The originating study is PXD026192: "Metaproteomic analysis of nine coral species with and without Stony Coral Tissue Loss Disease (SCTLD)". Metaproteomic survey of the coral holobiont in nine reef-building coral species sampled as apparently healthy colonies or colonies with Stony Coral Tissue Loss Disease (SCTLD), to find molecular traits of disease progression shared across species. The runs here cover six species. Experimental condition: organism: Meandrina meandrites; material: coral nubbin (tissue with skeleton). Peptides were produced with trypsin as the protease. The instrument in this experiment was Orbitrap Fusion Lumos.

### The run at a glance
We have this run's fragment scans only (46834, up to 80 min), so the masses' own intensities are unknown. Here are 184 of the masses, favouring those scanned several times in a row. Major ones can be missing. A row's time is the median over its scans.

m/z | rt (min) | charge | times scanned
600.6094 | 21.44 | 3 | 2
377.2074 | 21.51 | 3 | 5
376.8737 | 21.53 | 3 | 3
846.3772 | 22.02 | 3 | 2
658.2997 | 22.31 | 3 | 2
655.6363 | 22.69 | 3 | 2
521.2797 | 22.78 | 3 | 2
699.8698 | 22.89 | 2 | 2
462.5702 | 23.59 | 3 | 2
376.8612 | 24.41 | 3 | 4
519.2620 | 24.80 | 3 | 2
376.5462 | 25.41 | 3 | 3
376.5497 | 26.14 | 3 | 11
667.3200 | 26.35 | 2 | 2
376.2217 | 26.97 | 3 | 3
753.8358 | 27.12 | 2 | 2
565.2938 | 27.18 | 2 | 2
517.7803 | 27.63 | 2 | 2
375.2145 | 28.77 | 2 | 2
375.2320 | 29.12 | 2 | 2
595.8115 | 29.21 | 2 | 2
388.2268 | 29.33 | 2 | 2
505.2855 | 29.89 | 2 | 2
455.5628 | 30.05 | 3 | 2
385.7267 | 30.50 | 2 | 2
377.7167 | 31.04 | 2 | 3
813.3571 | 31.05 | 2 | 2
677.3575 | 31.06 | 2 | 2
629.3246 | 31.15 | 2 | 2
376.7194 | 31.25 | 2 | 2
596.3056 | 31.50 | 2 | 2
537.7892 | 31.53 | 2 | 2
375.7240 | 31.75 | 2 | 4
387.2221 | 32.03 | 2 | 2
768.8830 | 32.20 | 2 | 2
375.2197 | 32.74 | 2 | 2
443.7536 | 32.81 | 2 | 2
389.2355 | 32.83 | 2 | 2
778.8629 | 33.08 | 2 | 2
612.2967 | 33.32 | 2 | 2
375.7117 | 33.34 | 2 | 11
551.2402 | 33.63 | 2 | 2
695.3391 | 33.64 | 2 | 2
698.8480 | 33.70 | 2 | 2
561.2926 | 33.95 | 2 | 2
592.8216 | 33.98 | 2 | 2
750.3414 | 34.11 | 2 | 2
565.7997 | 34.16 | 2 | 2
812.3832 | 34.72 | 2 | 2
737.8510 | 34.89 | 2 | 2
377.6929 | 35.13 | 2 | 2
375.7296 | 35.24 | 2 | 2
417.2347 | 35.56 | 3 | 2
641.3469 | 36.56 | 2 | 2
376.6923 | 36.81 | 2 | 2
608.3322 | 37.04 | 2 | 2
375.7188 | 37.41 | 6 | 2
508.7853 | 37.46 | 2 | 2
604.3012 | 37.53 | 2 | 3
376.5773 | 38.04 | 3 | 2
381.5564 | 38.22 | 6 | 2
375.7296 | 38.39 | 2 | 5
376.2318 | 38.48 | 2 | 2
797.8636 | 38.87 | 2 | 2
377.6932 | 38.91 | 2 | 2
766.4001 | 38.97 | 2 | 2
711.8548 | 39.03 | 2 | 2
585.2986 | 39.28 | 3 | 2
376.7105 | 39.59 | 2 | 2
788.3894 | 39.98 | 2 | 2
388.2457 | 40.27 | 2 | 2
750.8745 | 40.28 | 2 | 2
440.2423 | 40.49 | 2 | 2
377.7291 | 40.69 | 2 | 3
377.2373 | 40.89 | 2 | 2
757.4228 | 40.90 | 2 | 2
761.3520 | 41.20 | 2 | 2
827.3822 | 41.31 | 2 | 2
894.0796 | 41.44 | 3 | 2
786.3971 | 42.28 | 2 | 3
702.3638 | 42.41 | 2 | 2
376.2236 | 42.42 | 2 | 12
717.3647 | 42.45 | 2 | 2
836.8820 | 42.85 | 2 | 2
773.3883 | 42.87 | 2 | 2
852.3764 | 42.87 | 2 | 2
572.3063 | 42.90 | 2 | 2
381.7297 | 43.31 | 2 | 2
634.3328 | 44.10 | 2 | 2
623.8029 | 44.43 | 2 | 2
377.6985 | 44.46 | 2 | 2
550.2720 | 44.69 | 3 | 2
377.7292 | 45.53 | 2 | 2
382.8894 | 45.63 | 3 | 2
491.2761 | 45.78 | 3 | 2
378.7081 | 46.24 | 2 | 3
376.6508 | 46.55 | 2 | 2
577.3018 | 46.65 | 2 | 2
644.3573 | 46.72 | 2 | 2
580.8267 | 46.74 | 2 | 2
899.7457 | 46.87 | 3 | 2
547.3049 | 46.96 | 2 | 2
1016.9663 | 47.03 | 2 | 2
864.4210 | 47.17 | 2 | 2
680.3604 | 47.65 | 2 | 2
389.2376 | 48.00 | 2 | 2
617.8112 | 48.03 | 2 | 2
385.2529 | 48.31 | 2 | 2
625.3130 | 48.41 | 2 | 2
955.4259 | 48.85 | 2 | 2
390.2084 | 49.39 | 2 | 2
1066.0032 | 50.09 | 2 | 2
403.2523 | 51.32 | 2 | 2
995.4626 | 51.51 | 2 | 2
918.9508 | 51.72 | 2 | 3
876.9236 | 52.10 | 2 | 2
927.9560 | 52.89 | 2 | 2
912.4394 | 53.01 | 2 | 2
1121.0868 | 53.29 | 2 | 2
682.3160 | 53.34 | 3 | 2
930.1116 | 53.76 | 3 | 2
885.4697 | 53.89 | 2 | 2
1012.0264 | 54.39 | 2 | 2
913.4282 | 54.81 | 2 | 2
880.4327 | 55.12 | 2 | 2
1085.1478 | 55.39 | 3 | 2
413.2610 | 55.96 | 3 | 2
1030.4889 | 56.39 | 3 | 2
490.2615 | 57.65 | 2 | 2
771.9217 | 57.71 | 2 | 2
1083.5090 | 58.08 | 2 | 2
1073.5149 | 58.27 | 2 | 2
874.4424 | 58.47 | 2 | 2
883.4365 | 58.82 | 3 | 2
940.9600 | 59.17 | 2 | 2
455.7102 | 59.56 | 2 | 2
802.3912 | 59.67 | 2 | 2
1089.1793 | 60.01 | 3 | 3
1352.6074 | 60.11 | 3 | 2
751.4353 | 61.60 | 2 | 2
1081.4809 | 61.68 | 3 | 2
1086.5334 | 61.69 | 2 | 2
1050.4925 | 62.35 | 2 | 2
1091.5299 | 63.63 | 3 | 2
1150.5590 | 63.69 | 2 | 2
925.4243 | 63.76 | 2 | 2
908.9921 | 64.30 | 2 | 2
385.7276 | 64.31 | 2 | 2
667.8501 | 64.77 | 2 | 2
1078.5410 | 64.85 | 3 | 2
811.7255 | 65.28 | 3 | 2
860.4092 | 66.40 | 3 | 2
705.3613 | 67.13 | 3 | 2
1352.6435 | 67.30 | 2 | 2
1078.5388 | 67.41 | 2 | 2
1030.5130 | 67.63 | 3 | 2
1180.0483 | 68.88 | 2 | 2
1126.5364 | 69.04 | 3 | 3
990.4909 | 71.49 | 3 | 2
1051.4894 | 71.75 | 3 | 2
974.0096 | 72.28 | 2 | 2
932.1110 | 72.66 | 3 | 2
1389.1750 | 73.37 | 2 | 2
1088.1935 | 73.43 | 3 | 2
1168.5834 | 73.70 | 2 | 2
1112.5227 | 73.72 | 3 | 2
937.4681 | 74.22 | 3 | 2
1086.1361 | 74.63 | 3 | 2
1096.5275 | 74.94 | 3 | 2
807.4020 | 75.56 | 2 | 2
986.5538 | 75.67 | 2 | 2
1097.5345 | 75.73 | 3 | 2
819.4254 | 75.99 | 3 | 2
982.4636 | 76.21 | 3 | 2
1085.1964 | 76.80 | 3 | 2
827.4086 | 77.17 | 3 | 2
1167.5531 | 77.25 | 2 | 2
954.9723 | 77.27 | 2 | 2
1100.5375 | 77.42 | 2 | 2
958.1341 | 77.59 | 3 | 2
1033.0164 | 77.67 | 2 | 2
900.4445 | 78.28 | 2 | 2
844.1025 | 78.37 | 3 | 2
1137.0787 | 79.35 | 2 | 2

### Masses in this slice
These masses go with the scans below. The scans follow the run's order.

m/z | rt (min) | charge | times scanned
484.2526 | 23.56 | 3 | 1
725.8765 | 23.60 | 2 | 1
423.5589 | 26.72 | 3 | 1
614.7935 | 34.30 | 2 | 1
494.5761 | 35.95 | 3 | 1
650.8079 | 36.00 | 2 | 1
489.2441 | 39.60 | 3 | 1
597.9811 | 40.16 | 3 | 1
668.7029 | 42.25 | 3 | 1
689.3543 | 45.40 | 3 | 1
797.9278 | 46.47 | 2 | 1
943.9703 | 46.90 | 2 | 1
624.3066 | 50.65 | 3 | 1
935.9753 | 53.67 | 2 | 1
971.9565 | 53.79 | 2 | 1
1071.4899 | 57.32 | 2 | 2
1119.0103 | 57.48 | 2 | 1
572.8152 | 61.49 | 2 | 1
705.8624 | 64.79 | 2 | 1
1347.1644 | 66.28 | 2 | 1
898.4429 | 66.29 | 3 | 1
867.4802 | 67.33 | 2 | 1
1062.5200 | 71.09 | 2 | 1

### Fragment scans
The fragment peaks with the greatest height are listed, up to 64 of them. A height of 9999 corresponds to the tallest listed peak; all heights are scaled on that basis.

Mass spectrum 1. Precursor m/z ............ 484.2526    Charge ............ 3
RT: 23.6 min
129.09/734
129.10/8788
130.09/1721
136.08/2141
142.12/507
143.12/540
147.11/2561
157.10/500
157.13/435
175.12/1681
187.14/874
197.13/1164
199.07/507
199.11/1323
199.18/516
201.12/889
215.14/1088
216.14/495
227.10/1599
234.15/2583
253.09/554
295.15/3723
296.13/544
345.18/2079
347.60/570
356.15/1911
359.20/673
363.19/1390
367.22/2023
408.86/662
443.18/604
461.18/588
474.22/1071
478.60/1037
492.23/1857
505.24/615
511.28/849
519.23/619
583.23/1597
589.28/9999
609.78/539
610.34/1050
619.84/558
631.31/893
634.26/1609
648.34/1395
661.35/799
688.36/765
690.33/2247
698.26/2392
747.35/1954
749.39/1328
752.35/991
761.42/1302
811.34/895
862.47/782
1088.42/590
Likeliest peptide: KKFDELTPEESK
Confidence in the match: high
Annotation: 147.11 y1, 234.15 y2, 363.19 y3, 492.23 y4, 589.28 y5, 295.15 y5 2+, 690.33 y6, 129.10 b2 2+, 648.34 b5, 761.42 b6, 862.47 b7, 130.09 y1-NH3, 216.14 y2-H2O, 345.18 y3-H2O, 474.22 y4-H2O, 631.31 b5-NH3, 187.14 internal-LT-CO, 197.13 internal-LT-H2O, 199.11 internal-TP, 215.14 internal-LT, 227.10 internal-PE, 356.15 internal-PEE, 443.18 internal-PEES

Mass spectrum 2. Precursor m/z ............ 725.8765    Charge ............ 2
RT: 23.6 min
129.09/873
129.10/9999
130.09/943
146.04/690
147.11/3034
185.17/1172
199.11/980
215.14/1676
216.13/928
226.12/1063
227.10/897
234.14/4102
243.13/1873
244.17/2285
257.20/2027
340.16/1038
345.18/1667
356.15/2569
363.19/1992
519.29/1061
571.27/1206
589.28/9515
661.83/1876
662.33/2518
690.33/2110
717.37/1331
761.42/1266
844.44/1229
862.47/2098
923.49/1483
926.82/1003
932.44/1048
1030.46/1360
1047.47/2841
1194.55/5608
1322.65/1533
Same neutral mass as scan 1, at another charge and at about the same time. Shared peaks include scan 1's b6, b7, y1, y2, y3, y5 and y6.
Likeliest peptide: KKFDELTPEESK
Confidence in the match: high
Annotation: 147.11 y1, 234.14 y2, 363.19 y3, 589.28 y5, 690.33 y6, 932.44 y8, 1047.47 y9, 1194.55 y10, 1322.65 y11, 661.83 y11 2+, 257.20 b2, 519.29 b4, 761.42 b6, 862.47 b7, 129.10 y1-H2O, 130.09 y1-NH3, 216.13 y2-H2O, 345.18 y3-H2O, 571.27 y5-H2O, 1030.46 y9-NH3, 717.37 parent-NH3 2+, 199.11 internal-TP, 215.14 internal-LT, 227.10 internal-PE, 243.13 internal-EL, 356.15 internal-PEE, 662.33 y11 2+ M+1

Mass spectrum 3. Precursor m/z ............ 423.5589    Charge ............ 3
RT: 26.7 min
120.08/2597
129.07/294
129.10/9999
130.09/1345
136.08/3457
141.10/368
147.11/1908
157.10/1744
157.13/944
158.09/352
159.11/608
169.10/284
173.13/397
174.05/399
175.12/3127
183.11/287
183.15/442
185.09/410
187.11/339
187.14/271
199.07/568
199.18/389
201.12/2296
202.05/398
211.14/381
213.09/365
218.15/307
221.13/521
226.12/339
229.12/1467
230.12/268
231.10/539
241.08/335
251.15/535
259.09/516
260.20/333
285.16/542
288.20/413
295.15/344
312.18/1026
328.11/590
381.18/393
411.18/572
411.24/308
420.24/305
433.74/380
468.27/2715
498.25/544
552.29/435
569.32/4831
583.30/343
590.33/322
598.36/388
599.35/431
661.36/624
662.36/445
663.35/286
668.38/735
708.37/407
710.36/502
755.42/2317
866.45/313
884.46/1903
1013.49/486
Likeliest peptide: GVVEESVTGVHR
Confidence in the match: high
Annotation: 175.12 y1, 312.18 y2, 411.24 y3, 468.27 y4, 569.32 y5, 285.16 y5 2+, 668.38 y6, 755.42 y7, 884.46 y8, 1013.49 y9, 157.10 b2, 158.09 y1-NH3, 295.15 y2-NH3, 552.29 y5-NH3, 866.45 y8-H2O, 498.25 y9-H2O 2+, 129.10 a2, 159.11 internal-SV-CO, 169.10 internal-SV-H2O, 173.13 internal-VT-CO, 183.11 internal-VT-H2O, 187.11 internal-SV, 201.12 internal-VT, 229.12 internal-VE, 231.10 internal-EE-CO, 259.09 internal-EE

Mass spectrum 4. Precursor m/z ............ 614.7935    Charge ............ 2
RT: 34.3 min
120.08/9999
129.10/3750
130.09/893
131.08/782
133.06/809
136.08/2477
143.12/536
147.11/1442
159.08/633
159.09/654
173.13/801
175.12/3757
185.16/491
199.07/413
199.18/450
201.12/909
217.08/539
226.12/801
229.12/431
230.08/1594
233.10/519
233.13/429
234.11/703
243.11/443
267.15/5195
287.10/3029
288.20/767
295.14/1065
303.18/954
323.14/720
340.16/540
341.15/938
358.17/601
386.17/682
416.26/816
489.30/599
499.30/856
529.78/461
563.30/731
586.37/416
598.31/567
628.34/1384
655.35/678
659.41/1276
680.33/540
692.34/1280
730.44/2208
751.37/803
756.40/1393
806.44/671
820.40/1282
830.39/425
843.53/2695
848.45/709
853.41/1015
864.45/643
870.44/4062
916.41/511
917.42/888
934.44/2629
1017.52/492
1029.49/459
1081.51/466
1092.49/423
Likeliest peptide: FFNQEM(ox)LQR
Confidence in the match: high
Annotation: 175.12 y1, 303.18 y2, 416.26 y3, 563.30 y4, 692.34 y5, 820.40 y6, 934.44 y7, 1081.51 y8, 295.14 b2, 499.30 y4-CH4SO, 628.34 y5-CH4SO, 756.40 y6-CH4SO, 870.44 y7-CH4SO, 917.42 y7-NH3, 1017.52 y8-CH4SO, 267.15 a2, 120.08 immonium F

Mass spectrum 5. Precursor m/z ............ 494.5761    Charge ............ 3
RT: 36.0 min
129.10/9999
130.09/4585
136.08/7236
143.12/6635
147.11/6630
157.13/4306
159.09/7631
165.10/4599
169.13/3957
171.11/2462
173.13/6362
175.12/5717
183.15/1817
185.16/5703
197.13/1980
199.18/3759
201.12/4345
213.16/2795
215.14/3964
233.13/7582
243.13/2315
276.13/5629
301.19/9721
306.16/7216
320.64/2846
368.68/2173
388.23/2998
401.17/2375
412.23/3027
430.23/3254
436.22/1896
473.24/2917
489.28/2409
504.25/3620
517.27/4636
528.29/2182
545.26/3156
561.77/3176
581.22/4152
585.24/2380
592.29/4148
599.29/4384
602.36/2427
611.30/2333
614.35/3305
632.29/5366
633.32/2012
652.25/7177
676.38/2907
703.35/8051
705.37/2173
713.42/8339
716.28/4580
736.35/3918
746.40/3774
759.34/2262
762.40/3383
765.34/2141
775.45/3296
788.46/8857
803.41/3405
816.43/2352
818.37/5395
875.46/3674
Likeliest peptide: M(ox)IVDTGLHYTGMK
Confidence in the match: high
Annotation: 147.11 y1, 436.22 y4, 599.29 y5, 736.35 y6, 368.68 y6 2+, 504.25 y9 2+, 561.77 y10 2+, 611.30 y11 2+, 129.10 y1-H2O, 130.09 y1-NH3, 197.13 b2-CH4SO, 233.13 a2, 473.24 parent-CH4SO 3+, 136.08 immonium Y

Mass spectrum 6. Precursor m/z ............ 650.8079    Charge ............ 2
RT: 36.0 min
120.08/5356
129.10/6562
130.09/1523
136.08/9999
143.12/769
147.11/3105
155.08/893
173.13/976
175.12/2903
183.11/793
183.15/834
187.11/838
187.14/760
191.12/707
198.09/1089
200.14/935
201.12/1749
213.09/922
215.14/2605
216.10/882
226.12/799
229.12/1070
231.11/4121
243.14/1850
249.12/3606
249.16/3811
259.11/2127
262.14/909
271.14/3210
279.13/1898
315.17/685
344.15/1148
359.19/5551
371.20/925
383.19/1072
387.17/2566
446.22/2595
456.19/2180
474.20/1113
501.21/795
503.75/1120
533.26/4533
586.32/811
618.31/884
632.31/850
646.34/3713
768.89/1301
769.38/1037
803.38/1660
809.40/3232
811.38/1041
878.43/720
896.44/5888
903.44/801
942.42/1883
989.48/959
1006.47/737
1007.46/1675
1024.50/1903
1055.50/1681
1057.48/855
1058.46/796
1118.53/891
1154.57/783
Likeliest peptide: EFQSYISSPDK
Confidence in the match: high
Annotation: 147.11 y1, 262.14 y2, 359.19 y3, 446.22 y4, 533.26 y5, 646.34 y6, 809.40 y7, 896.44 y8, 1024.50 y9, 942.42 b8, 129.10 y1-H2O, 130.09 y1-NH3, 878.43 y8-H2O, 1006.47 y9-H2O, 1007.46 y9-NH3, 503.75 y9-H2O 2+, 259.11 b2-H2O, 387.17 b3-H2O, 474.20 b4-H2O, 249.12 a2, 173.13 internal-IS-CO, 183.11 internal-IS-H2O, 198.09 internal-QS-H2O, 201.12 internal-IS, 213.09 internal-PD, 216.10 internal-QS, 120.08 immonium F, 136.08 immonium Y

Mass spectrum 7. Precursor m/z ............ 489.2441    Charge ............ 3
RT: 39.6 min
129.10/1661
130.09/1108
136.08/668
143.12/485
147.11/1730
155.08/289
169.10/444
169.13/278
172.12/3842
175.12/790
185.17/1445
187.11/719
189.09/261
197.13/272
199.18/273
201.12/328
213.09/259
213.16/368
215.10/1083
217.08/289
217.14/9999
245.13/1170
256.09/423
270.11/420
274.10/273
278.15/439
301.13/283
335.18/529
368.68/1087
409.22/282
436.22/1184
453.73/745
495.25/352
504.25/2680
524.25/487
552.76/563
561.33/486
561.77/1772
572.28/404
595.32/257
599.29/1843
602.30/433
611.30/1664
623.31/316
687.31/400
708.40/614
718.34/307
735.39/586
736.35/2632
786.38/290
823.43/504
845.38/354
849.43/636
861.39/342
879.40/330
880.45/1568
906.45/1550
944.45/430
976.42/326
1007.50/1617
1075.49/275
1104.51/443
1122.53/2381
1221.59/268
Relative to scan 5, this peptide measures about 16.00 Da lighter. Recurring here: that scan's y1, y4, y5, y6, y6 2+, y9 2+, y10 2+ and y11 2+.
Likeliest peptide: MIVDTGLHYTGMK
Confidence in the match: high
Annotation: 147.11 y1, 278.15 y2, 335.18 y3, 436.22 y4, 599.29 y5, 736.35 y6, 368.68 y6 2+, 849.43 y7, 906.45 y8, 453.73 y8 2+, 1007.50 y9, 504.25 y9 2+, 1122.53 y10, 561.77 y10 2+, 1221.59 y11, 611.30 y11 2+, 245.13 b2, 129.10 y1-H2O, 130.09 y1-NH3, 718.34 y6-H2O, 495.25 y9-H2O 2+, 1104.51 y10-H2O, 552.76 y10-H2O 2+, 602.30 y11-H2O 2+, 217.14 a2, 185.17 internal-IV-CO, 187.11 internal-VD-CO, 189.09 internal-DT-CO, 213.16 internal-IV, 215.10 internal-VD, 217.08 internal-DT, 256.09 internal-DTG-H2O, 274.10 internal-DTG, 301.13 internal-HY, 409.22 internal-TGLH, 136.08 immonium Y

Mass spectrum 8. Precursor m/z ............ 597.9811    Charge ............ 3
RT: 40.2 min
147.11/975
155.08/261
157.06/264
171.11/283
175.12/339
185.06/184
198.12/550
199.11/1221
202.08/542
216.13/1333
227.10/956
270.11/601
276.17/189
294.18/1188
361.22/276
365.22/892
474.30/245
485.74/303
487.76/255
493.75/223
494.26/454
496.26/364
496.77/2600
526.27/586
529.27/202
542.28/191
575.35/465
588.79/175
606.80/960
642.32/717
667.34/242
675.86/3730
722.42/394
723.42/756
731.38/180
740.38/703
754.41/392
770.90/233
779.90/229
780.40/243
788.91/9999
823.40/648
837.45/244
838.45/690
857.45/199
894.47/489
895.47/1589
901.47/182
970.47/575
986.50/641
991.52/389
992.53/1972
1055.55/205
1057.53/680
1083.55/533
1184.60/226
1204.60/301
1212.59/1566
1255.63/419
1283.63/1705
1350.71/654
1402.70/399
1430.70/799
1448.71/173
Likeliest peptide: SKPEPVREDFIE(me)GFK
Confidence in the match: low
Annotation: 147.11 y1, 294.18 y2, 494.26 y4, 754.41 y6, 1350.71 y11, 675.86 y11 2+, 740.38 y12 2+, 788.91 y13 2+, 526.27 y13 3+, 216.13 b2, 276.17 y2-H2O, 667.34 y11-NH3 2+, 731.38 y12-H2O 2+, 779.90 y13-H2O 2+, 780.40 y13-NH3 2+, 198.12 b2-H2O, 199.11 b2-NH3, 227.10 internal-PE

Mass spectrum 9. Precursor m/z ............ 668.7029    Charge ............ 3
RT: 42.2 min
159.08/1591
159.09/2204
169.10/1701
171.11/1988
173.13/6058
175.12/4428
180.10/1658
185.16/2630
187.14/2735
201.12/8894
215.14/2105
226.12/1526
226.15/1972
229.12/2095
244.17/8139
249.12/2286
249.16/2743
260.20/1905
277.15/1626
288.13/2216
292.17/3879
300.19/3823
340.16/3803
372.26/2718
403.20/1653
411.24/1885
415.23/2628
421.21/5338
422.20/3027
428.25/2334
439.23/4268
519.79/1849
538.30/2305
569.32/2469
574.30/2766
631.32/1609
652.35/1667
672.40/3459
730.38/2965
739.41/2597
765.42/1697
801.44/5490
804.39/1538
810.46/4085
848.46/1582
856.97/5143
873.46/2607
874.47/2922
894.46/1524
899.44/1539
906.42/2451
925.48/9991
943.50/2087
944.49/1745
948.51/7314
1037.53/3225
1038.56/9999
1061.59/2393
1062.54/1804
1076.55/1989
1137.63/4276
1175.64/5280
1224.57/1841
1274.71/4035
Likeliest peptide: YKPAGNVVNLFESNVKPK
Confidence in the match: high
Annotation: 244.17 y2, 372.26 y3, 672.40 y6, 801.44 y7, 948.51 y8, 1061.59 y9, 1175.64 y10, 1274.71 y11, 856.97 y16 2+, 292.17 b2, 631.32 b6, 730.38 b7, 415.23 b8 2+, 943.50 b9, 226.15 y2-H2O, 848.46 y16-NH3 2+, 925.48 b9-H2O, 1038.56 b10-H2O, 519.79 b10-H2O 2+, 226.12 internal-PAG, 340.16 internal-PAGN, 439.23 internal-PAGNV, 538.30 internal-PAGNVV

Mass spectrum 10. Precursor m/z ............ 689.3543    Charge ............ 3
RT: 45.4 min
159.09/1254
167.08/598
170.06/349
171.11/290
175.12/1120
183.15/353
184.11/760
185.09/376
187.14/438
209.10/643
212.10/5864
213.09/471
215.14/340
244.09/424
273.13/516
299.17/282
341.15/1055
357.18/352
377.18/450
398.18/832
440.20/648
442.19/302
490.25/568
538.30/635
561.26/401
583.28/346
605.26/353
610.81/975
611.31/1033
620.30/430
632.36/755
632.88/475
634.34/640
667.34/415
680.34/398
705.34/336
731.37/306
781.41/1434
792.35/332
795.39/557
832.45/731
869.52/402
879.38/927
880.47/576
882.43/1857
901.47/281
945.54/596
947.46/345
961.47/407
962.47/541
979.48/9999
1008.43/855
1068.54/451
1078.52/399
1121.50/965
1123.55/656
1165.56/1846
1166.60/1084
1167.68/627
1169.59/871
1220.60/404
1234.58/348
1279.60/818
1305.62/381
Likeliest peptide: KINELYAILESGDKDSDR
Confidence in the match: high
Annotation: 175.12 y1, 377.18 y3, 620.30 y5, 792.35 y7, 879.38 y8, 440.20 y8 2+, 1008.43 y9, 1121.50 y10, 561.26 y10 2+, 1234.58 y11, 1305.62 y12, 832.45 b7, 945.54 b8

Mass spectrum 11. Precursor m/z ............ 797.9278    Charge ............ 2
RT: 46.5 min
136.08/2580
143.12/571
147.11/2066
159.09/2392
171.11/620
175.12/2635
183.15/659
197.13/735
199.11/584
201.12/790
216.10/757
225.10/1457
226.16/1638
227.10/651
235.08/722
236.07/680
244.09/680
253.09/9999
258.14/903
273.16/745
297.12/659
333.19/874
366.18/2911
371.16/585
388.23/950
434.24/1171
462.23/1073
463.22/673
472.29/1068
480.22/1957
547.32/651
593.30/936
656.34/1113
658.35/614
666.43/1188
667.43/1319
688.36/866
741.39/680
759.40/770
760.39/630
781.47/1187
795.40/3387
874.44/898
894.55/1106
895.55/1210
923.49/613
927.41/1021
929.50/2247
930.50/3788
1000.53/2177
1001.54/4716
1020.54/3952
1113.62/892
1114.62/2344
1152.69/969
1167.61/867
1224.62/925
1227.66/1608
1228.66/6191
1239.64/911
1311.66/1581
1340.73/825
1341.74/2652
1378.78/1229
Likeliest peptide: DHINLAGLTGESPLR selected as M+2
Confidence in the match: high
Annotation: 175.12 y1, 472.29 y4, 658.35 y6, 759.40 y7, 929.50 y9, 1000.53 y10, 1113.62 y11, 1227.66 y12, 1340.73 y13, 253.09 b2, 366.18 b3, 480.22 b4, 593.30 b5, 741.39 y7-H2O, 235.08 b2-H2O, 225.10 a2, 371.16 internal-GESP, 930.50 y9 M+1, 1001.54 y10 M+1, 1114.62 y11 M+1, 1228.66 y12 M+1, 1341.74 y13 M+1

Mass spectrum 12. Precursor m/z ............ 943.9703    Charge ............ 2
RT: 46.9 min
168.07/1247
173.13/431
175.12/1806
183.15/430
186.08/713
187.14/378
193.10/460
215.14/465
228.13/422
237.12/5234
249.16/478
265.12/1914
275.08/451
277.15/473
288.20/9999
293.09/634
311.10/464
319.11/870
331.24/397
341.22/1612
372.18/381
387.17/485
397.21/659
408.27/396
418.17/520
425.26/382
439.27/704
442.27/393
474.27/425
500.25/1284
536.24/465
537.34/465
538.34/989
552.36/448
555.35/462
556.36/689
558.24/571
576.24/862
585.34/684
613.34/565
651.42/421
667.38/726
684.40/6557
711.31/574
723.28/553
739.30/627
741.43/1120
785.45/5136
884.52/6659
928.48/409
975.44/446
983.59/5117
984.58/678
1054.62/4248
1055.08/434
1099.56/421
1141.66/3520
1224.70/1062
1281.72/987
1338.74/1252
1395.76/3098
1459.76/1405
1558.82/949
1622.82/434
Likeliest peptide: TYYGGGM(ox)SAVVTPIADIR
Confidence in the match: high
Annotation: 175.12 y1, 288.20 y2, 474.27 y4, 684.40 y6, 785.45 y7, 884.52 y8, 983.59 y9, 1054.62 y10, 1141.66 y11, 1459.76 y15, 1622.82 y16, 265.12 b2, 667.38 y6-NH3, 1224.70 y12-CH4SO, 1281.72 y13-CH4SO, 1338.74 y14-CH4SO, 1395.76 y15-CH4SO, 1558.82 y16-CH4SO, 237.12 a2, 319.11 internal-GGGM(ox)

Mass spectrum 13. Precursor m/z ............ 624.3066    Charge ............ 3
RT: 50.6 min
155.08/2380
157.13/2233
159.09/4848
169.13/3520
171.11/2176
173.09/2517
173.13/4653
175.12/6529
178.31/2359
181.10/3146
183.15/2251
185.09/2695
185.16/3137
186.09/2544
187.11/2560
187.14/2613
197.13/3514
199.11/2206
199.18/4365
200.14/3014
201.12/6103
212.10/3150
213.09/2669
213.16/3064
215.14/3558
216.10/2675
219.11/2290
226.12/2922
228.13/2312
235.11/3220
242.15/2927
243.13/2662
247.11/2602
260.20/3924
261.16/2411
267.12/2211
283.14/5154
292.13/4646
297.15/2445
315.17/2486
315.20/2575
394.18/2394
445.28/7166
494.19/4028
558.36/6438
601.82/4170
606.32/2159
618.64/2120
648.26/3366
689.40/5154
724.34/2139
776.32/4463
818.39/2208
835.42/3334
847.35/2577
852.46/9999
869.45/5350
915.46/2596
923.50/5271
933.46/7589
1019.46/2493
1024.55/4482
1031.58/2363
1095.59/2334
Likeliest peptide: YQSDPGQATAYMIGQLK
Confidence in the match: high
Annotation: 260.20 y2, 445.28 y4, 558.36 y5, 689.40 y6, 852.46 y7, 923.50 y8, 1024.55 y9, 1095.59 y10, 292.13 b2, 494.19 b4, 648.26 b6, 776.32 b7, 847.35 b8, 283.14 internal-PGQ

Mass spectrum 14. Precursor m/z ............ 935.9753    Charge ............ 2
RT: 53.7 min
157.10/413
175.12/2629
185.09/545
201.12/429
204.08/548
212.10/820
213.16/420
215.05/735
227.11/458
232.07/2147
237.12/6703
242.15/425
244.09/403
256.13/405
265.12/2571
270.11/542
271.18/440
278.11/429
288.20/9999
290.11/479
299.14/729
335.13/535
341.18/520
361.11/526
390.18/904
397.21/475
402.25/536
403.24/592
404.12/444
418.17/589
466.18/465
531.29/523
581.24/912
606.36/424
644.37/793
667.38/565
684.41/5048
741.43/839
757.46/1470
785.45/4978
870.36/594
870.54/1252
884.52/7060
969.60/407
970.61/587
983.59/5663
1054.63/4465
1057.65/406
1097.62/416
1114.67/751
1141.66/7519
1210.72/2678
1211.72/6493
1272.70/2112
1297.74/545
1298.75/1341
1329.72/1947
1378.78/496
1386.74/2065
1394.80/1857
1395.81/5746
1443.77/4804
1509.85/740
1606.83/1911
Compared with scan 12, this peptide measures about 15.99 Da lighter. The peaks in common include that scan's y1, y2, y6, y7, y8, y9, y10 and y11. Moved by the same mass: scan 12's y15 to 1443.77, y16 to 1606.83.
Likeliest peptide: TYYGGGMSAVVTPIADIR
Confidence in the match: high
Annotation: 175.12 y1, 288.20 y2, 684.41 y6, 785.45 y7, 884.52 y8, 983.59 y9, 1054.63 y10, 1141.66 y11, 1272.70 y12, 1329.72 y13, 1386.74 y14, 1443.77 y15, 1606.83 y16, 265.12 b2, 271.18 y2-NH3, 667.38 y6-NH3, 581.24 b6-H2O, 237.12 a2, 201.12 internal-VT, 278.11 internal-YGG, 335.13 internal-YGGG, 397.21 internal-PIAD

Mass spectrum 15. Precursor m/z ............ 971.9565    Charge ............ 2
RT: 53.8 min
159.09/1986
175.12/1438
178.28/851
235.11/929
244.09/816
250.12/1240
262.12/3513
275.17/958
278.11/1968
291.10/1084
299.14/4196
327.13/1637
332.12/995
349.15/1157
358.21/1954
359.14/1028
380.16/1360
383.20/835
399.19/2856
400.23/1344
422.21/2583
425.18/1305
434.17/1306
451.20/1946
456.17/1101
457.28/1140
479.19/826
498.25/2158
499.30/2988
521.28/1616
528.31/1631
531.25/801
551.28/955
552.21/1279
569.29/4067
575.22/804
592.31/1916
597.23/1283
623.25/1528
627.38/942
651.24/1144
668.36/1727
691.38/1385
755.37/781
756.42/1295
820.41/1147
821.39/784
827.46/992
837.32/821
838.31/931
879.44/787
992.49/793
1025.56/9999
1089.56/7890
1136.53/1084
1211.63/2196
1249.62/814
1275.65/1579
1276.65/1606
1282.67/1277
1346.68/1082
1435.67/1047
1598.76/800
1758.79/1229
Likeliest peptide: GDFNYAWPTAEVAVM(ox)GAK
Confidence in the match: high
Annotation: 275.17 y3, 422.21 y4, 521.28 y5, 592.31 y6, 691.38 y7, 1089.56 y11, 1275.65 y12, 1346.68 y13, 755.37 y14 2+, 434.17 b4, 597.23 b5, 358.21 y4-CH4SO, 457.28 y5-CH4SO, 528.31 y6-CH4SO, 627.38 y7-CH4SO, 756.42 y8-CH4SO, 827.46 y9-CH4SO, 1025.56 y11-CH4SO, 1282.67 y13-CH4SO, 651.24 b6-NH3, 837.32 b7-NH3, 349.15 internal-NYA, 399.19 internal-PTAE, 425.18 internal-FNY, 498.25 internal-PTAEV, 569.29 internal-PTAEVA, 159.09 immonium W, 1276.65 y12 M+1

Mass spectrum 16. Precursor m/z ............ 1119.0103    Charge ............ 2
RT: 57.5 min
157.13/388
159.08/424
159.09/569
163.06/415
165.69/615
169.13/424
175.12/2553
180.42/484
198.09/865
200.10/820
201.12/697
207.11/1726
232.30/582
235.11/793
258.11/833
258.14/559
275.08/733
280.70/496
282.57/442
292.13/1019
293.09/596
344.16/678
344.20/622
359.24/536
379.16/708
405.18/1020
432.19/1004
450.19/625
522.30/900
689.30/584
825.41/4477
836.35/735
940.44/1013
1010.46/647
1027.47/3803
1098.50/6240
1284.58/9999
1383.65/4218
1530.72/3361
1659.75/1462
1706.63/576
Likeliest peptide: SFGSAQEFVWASDSSEYAIR
Confidence in the match: high
Annotation: 175.12 y1, 359.24 y3, 522.30 y4, 825.41 y7, 940.44 y8, 1027.47 y9, 1098.50 y10, 1284.58 y11, 1383.65 y12, 1530.72 y13, 1659.75 y14, 235.11 b2, 292.13 b3, 379.16 b4, 450.19 b5, 432.19 b5-H2O, 836.35 b8-H2O, 207.11 a2, 159.08 internal-SA, 200.10 internal-AQ, 344.16 internal-GSAQ, 405.18 internal-QEF, 159.09 immonium W

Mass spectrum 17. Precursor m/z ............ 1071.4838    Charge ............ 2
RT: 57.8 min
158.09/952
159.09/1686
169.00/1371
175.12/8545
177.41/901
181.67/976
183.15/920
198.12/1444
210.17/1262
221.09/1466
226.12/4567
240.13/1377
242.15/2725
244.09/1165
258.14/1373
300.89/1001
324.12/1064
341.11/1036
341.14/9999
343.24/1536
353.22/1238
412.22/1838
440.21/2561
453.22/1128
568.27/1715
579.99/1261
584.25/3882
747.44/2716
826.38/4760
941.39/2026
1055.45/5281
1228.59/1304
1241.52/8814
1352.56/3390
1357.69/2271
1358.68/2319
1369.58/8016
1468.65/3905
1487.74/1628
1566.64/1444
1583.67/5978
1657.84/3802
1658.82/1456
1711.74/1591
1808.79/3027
Likeliest peptide: YGIPQDVQWNDIEYMDR
Confidence in the match: high
Annotation: 175.12 y1, 584.25 y4, 826.38 y6, 941.39 y7, 1055.45 y8, 1241.52 y9, 1369.58 y10, 1468.65 y11, 1583.67 y12, 1711.74 y13, 1808.79 y14, 221.09 b2, 158.09 y1-NH3, 1352.56 y10-NH3, 1566.64 y12-NH3, 198.12 internal-PQ-CO, 226.12 internal-PQ, 244.09 internal-QD, 341.14 internal-PQD, 440.21 internal-PQDV, 568.27 internal-PQDVQ, 159.09 immonium W

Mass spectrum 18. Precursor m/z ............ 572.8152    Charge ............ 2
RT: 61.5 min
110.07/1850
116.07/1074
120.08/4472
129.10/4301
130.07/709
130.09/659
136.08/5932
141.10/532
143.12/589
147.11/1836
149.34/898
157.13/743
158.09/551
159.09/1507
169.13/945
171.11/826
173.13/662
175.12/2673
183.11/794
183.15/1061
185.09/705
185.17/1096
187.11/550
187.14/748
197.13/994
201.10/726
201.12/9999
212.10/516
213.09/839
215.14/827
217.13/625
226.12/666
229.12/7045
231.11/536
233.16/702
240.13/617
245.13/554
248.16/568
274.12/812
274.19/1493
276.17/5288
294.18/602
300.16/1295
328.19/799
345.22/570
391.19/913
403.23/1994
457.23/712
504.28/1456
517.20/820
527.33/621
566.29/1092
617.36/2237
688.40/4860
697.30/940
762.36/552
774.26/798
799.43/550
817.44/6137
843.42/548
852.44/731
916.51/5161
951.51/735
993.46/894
Likeliest peptide: DIVEALLDTR
Confidence in the match: high
Annotation: 175.12 y1, 276.17 y2, 391.19 y3, 504.28 y4, 617.36 y5, 688.40 y6, 817.44 y7, 916.51 y8, 229.12 b2, 328.19 b3, 457.23 b4, 158.09 y1-NH3, 799.43 y7-H2O, 201.12 a2, 300.16 internal-VEA

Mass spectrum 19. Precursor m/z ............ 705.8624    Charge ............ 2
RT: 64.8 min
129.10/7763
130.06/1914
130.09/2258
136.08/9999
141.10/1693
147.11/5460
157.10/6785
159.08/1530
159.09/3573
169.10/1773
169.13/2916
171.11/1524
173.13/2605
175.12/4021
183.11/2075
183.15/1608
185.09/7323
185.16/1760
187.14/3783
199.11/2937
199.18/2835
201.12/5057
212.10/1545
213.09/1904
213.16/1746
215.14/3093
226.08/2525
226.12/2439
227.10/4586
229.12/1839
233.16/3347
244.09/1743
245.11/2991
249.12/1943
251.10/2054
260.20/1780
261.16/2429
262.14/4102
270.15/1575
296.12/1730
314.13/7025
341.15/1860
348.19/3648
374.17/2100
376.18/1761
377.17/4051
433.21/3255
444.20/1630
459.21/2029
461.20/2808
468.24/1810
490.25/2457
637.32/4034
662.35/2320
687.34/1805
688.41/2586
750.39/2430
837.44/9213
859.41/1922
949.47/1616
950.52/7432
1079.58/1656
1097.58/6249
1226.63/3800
Likeliest peptide: SPEFLSLFIDDK
Confidence in the match: high
Annotation: 147.11 y1, 262.14 y2, 377.17 y3, 490.25 y4, 637.32 y5, 750.39 y6, 837.44 y7, 950.52 y8, 1097.58 y9, 1226.63 y10, 662.35 y11 2+, 185.09 b2, 314.13 b3, 461.20 b4, 129.10 y1-H2O, 130.09 y1-NH3, 245.11 y2-NH3, 1079.58 y9-H2O, 296.12 b3-H2O, 157.10 a2, 433.21 a4, 173.13 internal-LS-CO, 183.11 internal-LS-H2O, 199.11 internal-PE-CO, 201.12 internal-LS, 227.10 internal-PE, 229.12 internal-ID, 233.16 internal-FL-CO, 261.16 internal-FL, 348.19 internal-FLS, 374.17 internal-PEF, 376.18 internal-FID

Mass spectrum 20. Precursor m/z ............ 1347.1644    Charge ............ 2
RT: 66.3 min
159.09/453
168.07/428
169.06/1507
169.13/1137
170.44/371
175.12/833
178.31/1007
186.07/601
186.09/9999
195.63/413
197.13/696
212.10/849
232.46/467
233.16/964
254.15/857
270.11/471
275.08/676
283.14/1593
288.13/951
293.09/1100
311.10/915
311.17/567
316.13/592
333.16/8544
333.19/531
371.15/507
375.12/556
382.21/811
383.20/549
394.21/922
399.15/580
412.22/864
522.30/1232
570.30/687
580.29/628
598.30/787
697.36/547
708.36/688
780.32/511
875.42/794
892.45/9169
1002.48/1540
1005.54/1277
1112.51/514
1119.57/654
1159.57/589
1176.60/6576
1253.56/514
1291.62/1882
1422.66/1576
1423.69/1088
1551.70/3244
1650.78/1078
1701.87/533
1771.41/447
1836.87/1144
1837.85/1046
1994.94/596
Likeliest peptide: GQFIPVGGTWVEMDGNIPSGESFIR
Confidence in the match: fairly high
Annotation: 175.12 y1, 522.30 y4, 708.36 y6, 892.45 y8, 1005.54 y9, 1119.57 y10, 1176.60 y11, 1291.62 y12, 1422.66 y13, 1551.70 y14, 1650.78 y15, 1836.87 y16, 1994.94 y18, 186.09 b2, 333.16 b3, 875.42 y8-NH3, 1159.57 y11-NH3, 169.06 b2-NH3, 316.13 b3-NH3, 169.13 internal-PV-CO, 197.13 internal-PV, 254.15 internal-PVG, 288.13 internal-TW, 311.17 internal-PVGG, 382.21 internal-GNIP, 412.22 internal-NIPS, 598.30 internal-PVGGTW, 159.09 immonium W

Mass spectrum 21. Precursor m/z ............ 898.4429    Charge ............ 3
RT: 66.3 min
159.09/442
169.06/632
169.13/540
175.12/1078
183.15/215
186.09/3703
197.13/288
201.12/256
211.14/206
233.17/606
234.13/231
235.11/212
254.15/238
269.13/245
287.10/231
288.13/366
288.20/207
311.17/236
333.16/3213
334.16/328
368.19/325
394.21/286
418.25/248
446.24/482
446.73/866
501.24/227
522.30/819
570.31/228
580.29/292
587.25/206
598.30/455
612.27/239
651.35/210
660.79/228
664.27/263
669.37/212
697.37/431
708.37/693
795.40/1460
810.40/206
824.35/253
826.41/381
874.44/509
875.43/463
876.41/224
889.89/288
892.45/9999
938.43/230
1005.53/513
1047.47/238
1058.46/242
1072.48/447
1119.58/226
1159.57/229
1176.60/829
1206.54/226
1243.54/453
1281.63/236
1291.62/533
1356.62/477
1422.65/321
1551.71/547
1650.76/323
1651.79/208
The same neutral mass as scan 20, at another charge and at about the same time. Shared peaks include that scan's y8, y9, y10, y11, y12, y13, y14 and y15.
Likeliest peptide: GQFIPVGGTWVEMDGNIPSGESFIR
Confidence in the match: high
Annotation: 175.12 y1, 288.20 y2, 522.30 y4, 651.35 y5, 708.37 y6, 795.40 y7, 892.45 y8, 446.73 y8 2+, 1005.53 y9, 1119.58 y10, 1176.60 y11, 1291.62 y12, 1422.65 y13, 1551.71 y14, 1650.76 y15, 186.09 b2, 333.16 b3, 446.24 b4, 418.25 y3-NH3, 874.44 y8-H2O, 875.43 y8-NH3, 1159.57 y11-NH3, 580.29 y11-NH3 2+, 169.06 b2-NH3, 169.13 internal-PV-CO, 183.15 internal-IP-CO, 197.13 internal-PV, 211.14 internal-IP, 235.11 internal-SF, 254.15 internal-PVG, 287.10 internal-DGN, 288.13 internal-TW, 311.17 internal-PVGG, 598.30 internal-PVGGTW, 159.09 immonium W

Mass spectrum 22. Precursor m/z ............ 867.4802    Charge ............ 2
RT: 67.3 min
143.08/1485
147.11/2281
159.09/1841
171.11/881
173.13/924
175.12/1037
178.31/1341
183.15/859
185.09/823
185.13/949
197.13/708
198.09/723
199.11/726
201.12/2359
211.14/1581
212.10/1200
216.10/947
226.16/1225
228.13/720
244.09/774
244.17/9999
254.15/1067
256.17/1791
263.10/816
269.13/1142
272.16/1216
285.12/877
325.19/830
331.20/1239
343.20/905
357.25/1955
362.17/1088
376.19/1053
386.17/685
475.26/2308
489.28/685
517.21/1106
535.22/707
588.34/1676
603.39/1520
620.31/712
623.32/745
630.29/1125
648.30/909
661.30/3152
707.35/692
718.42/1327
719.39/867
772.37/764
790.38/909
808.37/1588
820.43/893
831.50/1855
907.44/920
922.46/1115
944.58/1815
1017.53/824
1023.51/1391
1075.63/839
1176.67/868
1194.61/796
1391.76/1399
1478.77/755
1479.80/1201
Likeliest peptide: AALAGGTTM(ox)IIDFVIPK
Confidence in the match: high
Annotation: 147.11 y1, 244.17 y2, 357.25 y3, 603.39 y5, 718.42 y6, 831.50 y7, 944.58 y8, 143.08 b2, 256.17 b3, 790.38 b9, 226.16 y2-H2O, 772.37 b9-H2O, 198.09 internal-GGT-H2O, 216.10 internal-GGT, 362.17 internal-DFV, 376.19 internal-IDF, 475.26 internal-TM(ox)II, 489.28 internal-IIDF

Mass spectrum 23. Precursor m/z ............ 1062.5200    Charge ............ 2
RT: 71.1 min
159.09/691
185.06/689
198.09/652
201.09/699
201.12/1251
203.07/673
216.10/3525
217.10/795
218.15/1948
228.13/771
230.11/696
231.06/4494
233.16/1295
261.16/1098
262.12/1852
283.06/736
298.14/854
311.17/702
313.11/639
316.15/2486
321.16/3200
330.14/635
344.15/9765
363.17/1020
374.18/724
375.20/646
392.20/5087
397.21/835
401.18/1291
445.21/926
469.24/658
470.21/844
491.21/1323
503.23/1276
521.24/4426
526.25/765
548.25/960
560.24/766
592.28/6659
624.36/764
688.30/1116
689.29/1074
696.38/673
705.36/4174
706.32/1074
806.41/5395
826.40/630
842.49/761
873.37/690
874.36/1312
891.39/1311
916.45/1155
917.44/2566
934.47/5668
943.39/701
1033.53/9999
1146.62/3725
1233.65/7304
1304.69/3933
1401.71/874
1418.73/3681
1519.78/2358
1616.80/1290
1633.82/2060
Likeliest peptide: DDLFNTNASIVQTLAEACAK
Confidence in the match: high
Annotation: 218.15 y2, 321.16 y3, 392.20 y4, 521.24 y5, 592.28 y6, 705.36 y7, 806.41 y8, 934.47 y9, 1033.53 y10, 1146.62 y11, 1233.65 y12, 1304.69 y13, 1418.73 y14, 1519.78 y15, 1633.82 y16, 231.06 b2, 344.15 b3, 491.21 b4, 891.39 b8, 201.12 y2-NH3, 503.23 y5-H2O, 916.45 y9-H2O, 917.44 y9-NH3, 1401.71 y14-NH3, 1616.80 y16-NH3, 688.30 b6-H2O, 873.37 b8-H2O, 874.36 b8-NH3, 203.07 a2, 316.15 a3, 198.09 internal-NT-H2O, 201.09 internal-AE, 216.10 internal-NT, 228.13 internal-VQ, 230.11 internal-QT, 233.16 internal-LF-CO, 261.16 internal-LF, 262.12 internal-FN, 330.14 internal-NTN, 363.17 internal-FNT, 375.20 internal-LFN, 401.18 internal-NTNA

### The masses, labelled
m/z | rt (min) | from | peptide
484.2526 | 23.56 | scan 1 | KKFDELTPEESK
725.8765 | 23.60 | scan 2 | KKFDELTPEESK
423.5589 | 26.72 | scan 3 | GVVEESVTGVHR
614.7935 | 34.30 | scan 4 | FFNQEM(ox)LQR
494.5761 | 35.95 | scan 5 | M(ox)IVDTGLHYTGMK
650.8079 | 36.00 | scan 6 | EFQSYISSPDK
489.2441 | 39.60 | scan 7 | MIVDTGLHYTGMK
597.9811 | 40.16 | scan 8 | SKPEPVREDFIE(me)GFK (uncertain)
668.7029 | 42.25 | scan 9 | YKPAGNVVNLFESNVKPK
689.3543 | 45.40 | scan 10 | KINELYAILESGDKDSDR
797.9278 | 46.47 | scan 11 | DHINLAGLTGESPLR selected as M+2
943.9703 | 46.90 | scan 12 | TYYGGGM(ox)SAVVTPIADIR
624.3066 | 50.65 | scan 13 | YQSDPGQATAYMIGQLK
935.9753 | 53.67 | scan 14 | TYYGGGMSAVVTPIADIR
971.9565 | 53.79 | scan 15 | GDFNYAWPTAEVAVM(ox)GAK
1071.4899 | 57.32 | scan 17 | YGIPQDVQWNDIEYMDR
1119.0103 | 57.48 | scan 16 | SFGSAQEFVWASDSSEYAIR
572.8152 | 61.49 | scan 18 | DIVEALLDTR
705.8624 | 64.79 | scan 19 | SPEFLSLFIDDK
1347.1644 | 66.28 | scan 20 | GQFIPVGGTWVEMDGNIPSGESFIR
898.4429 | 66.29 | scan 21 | GQFIPVGGTWVEMDGNIPSGESFIR
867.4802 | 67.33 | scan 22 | AALAGGTTM(ox)IIDFVIPK
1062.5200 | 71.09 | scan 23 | DDLFNTNASIVQTLAEACAK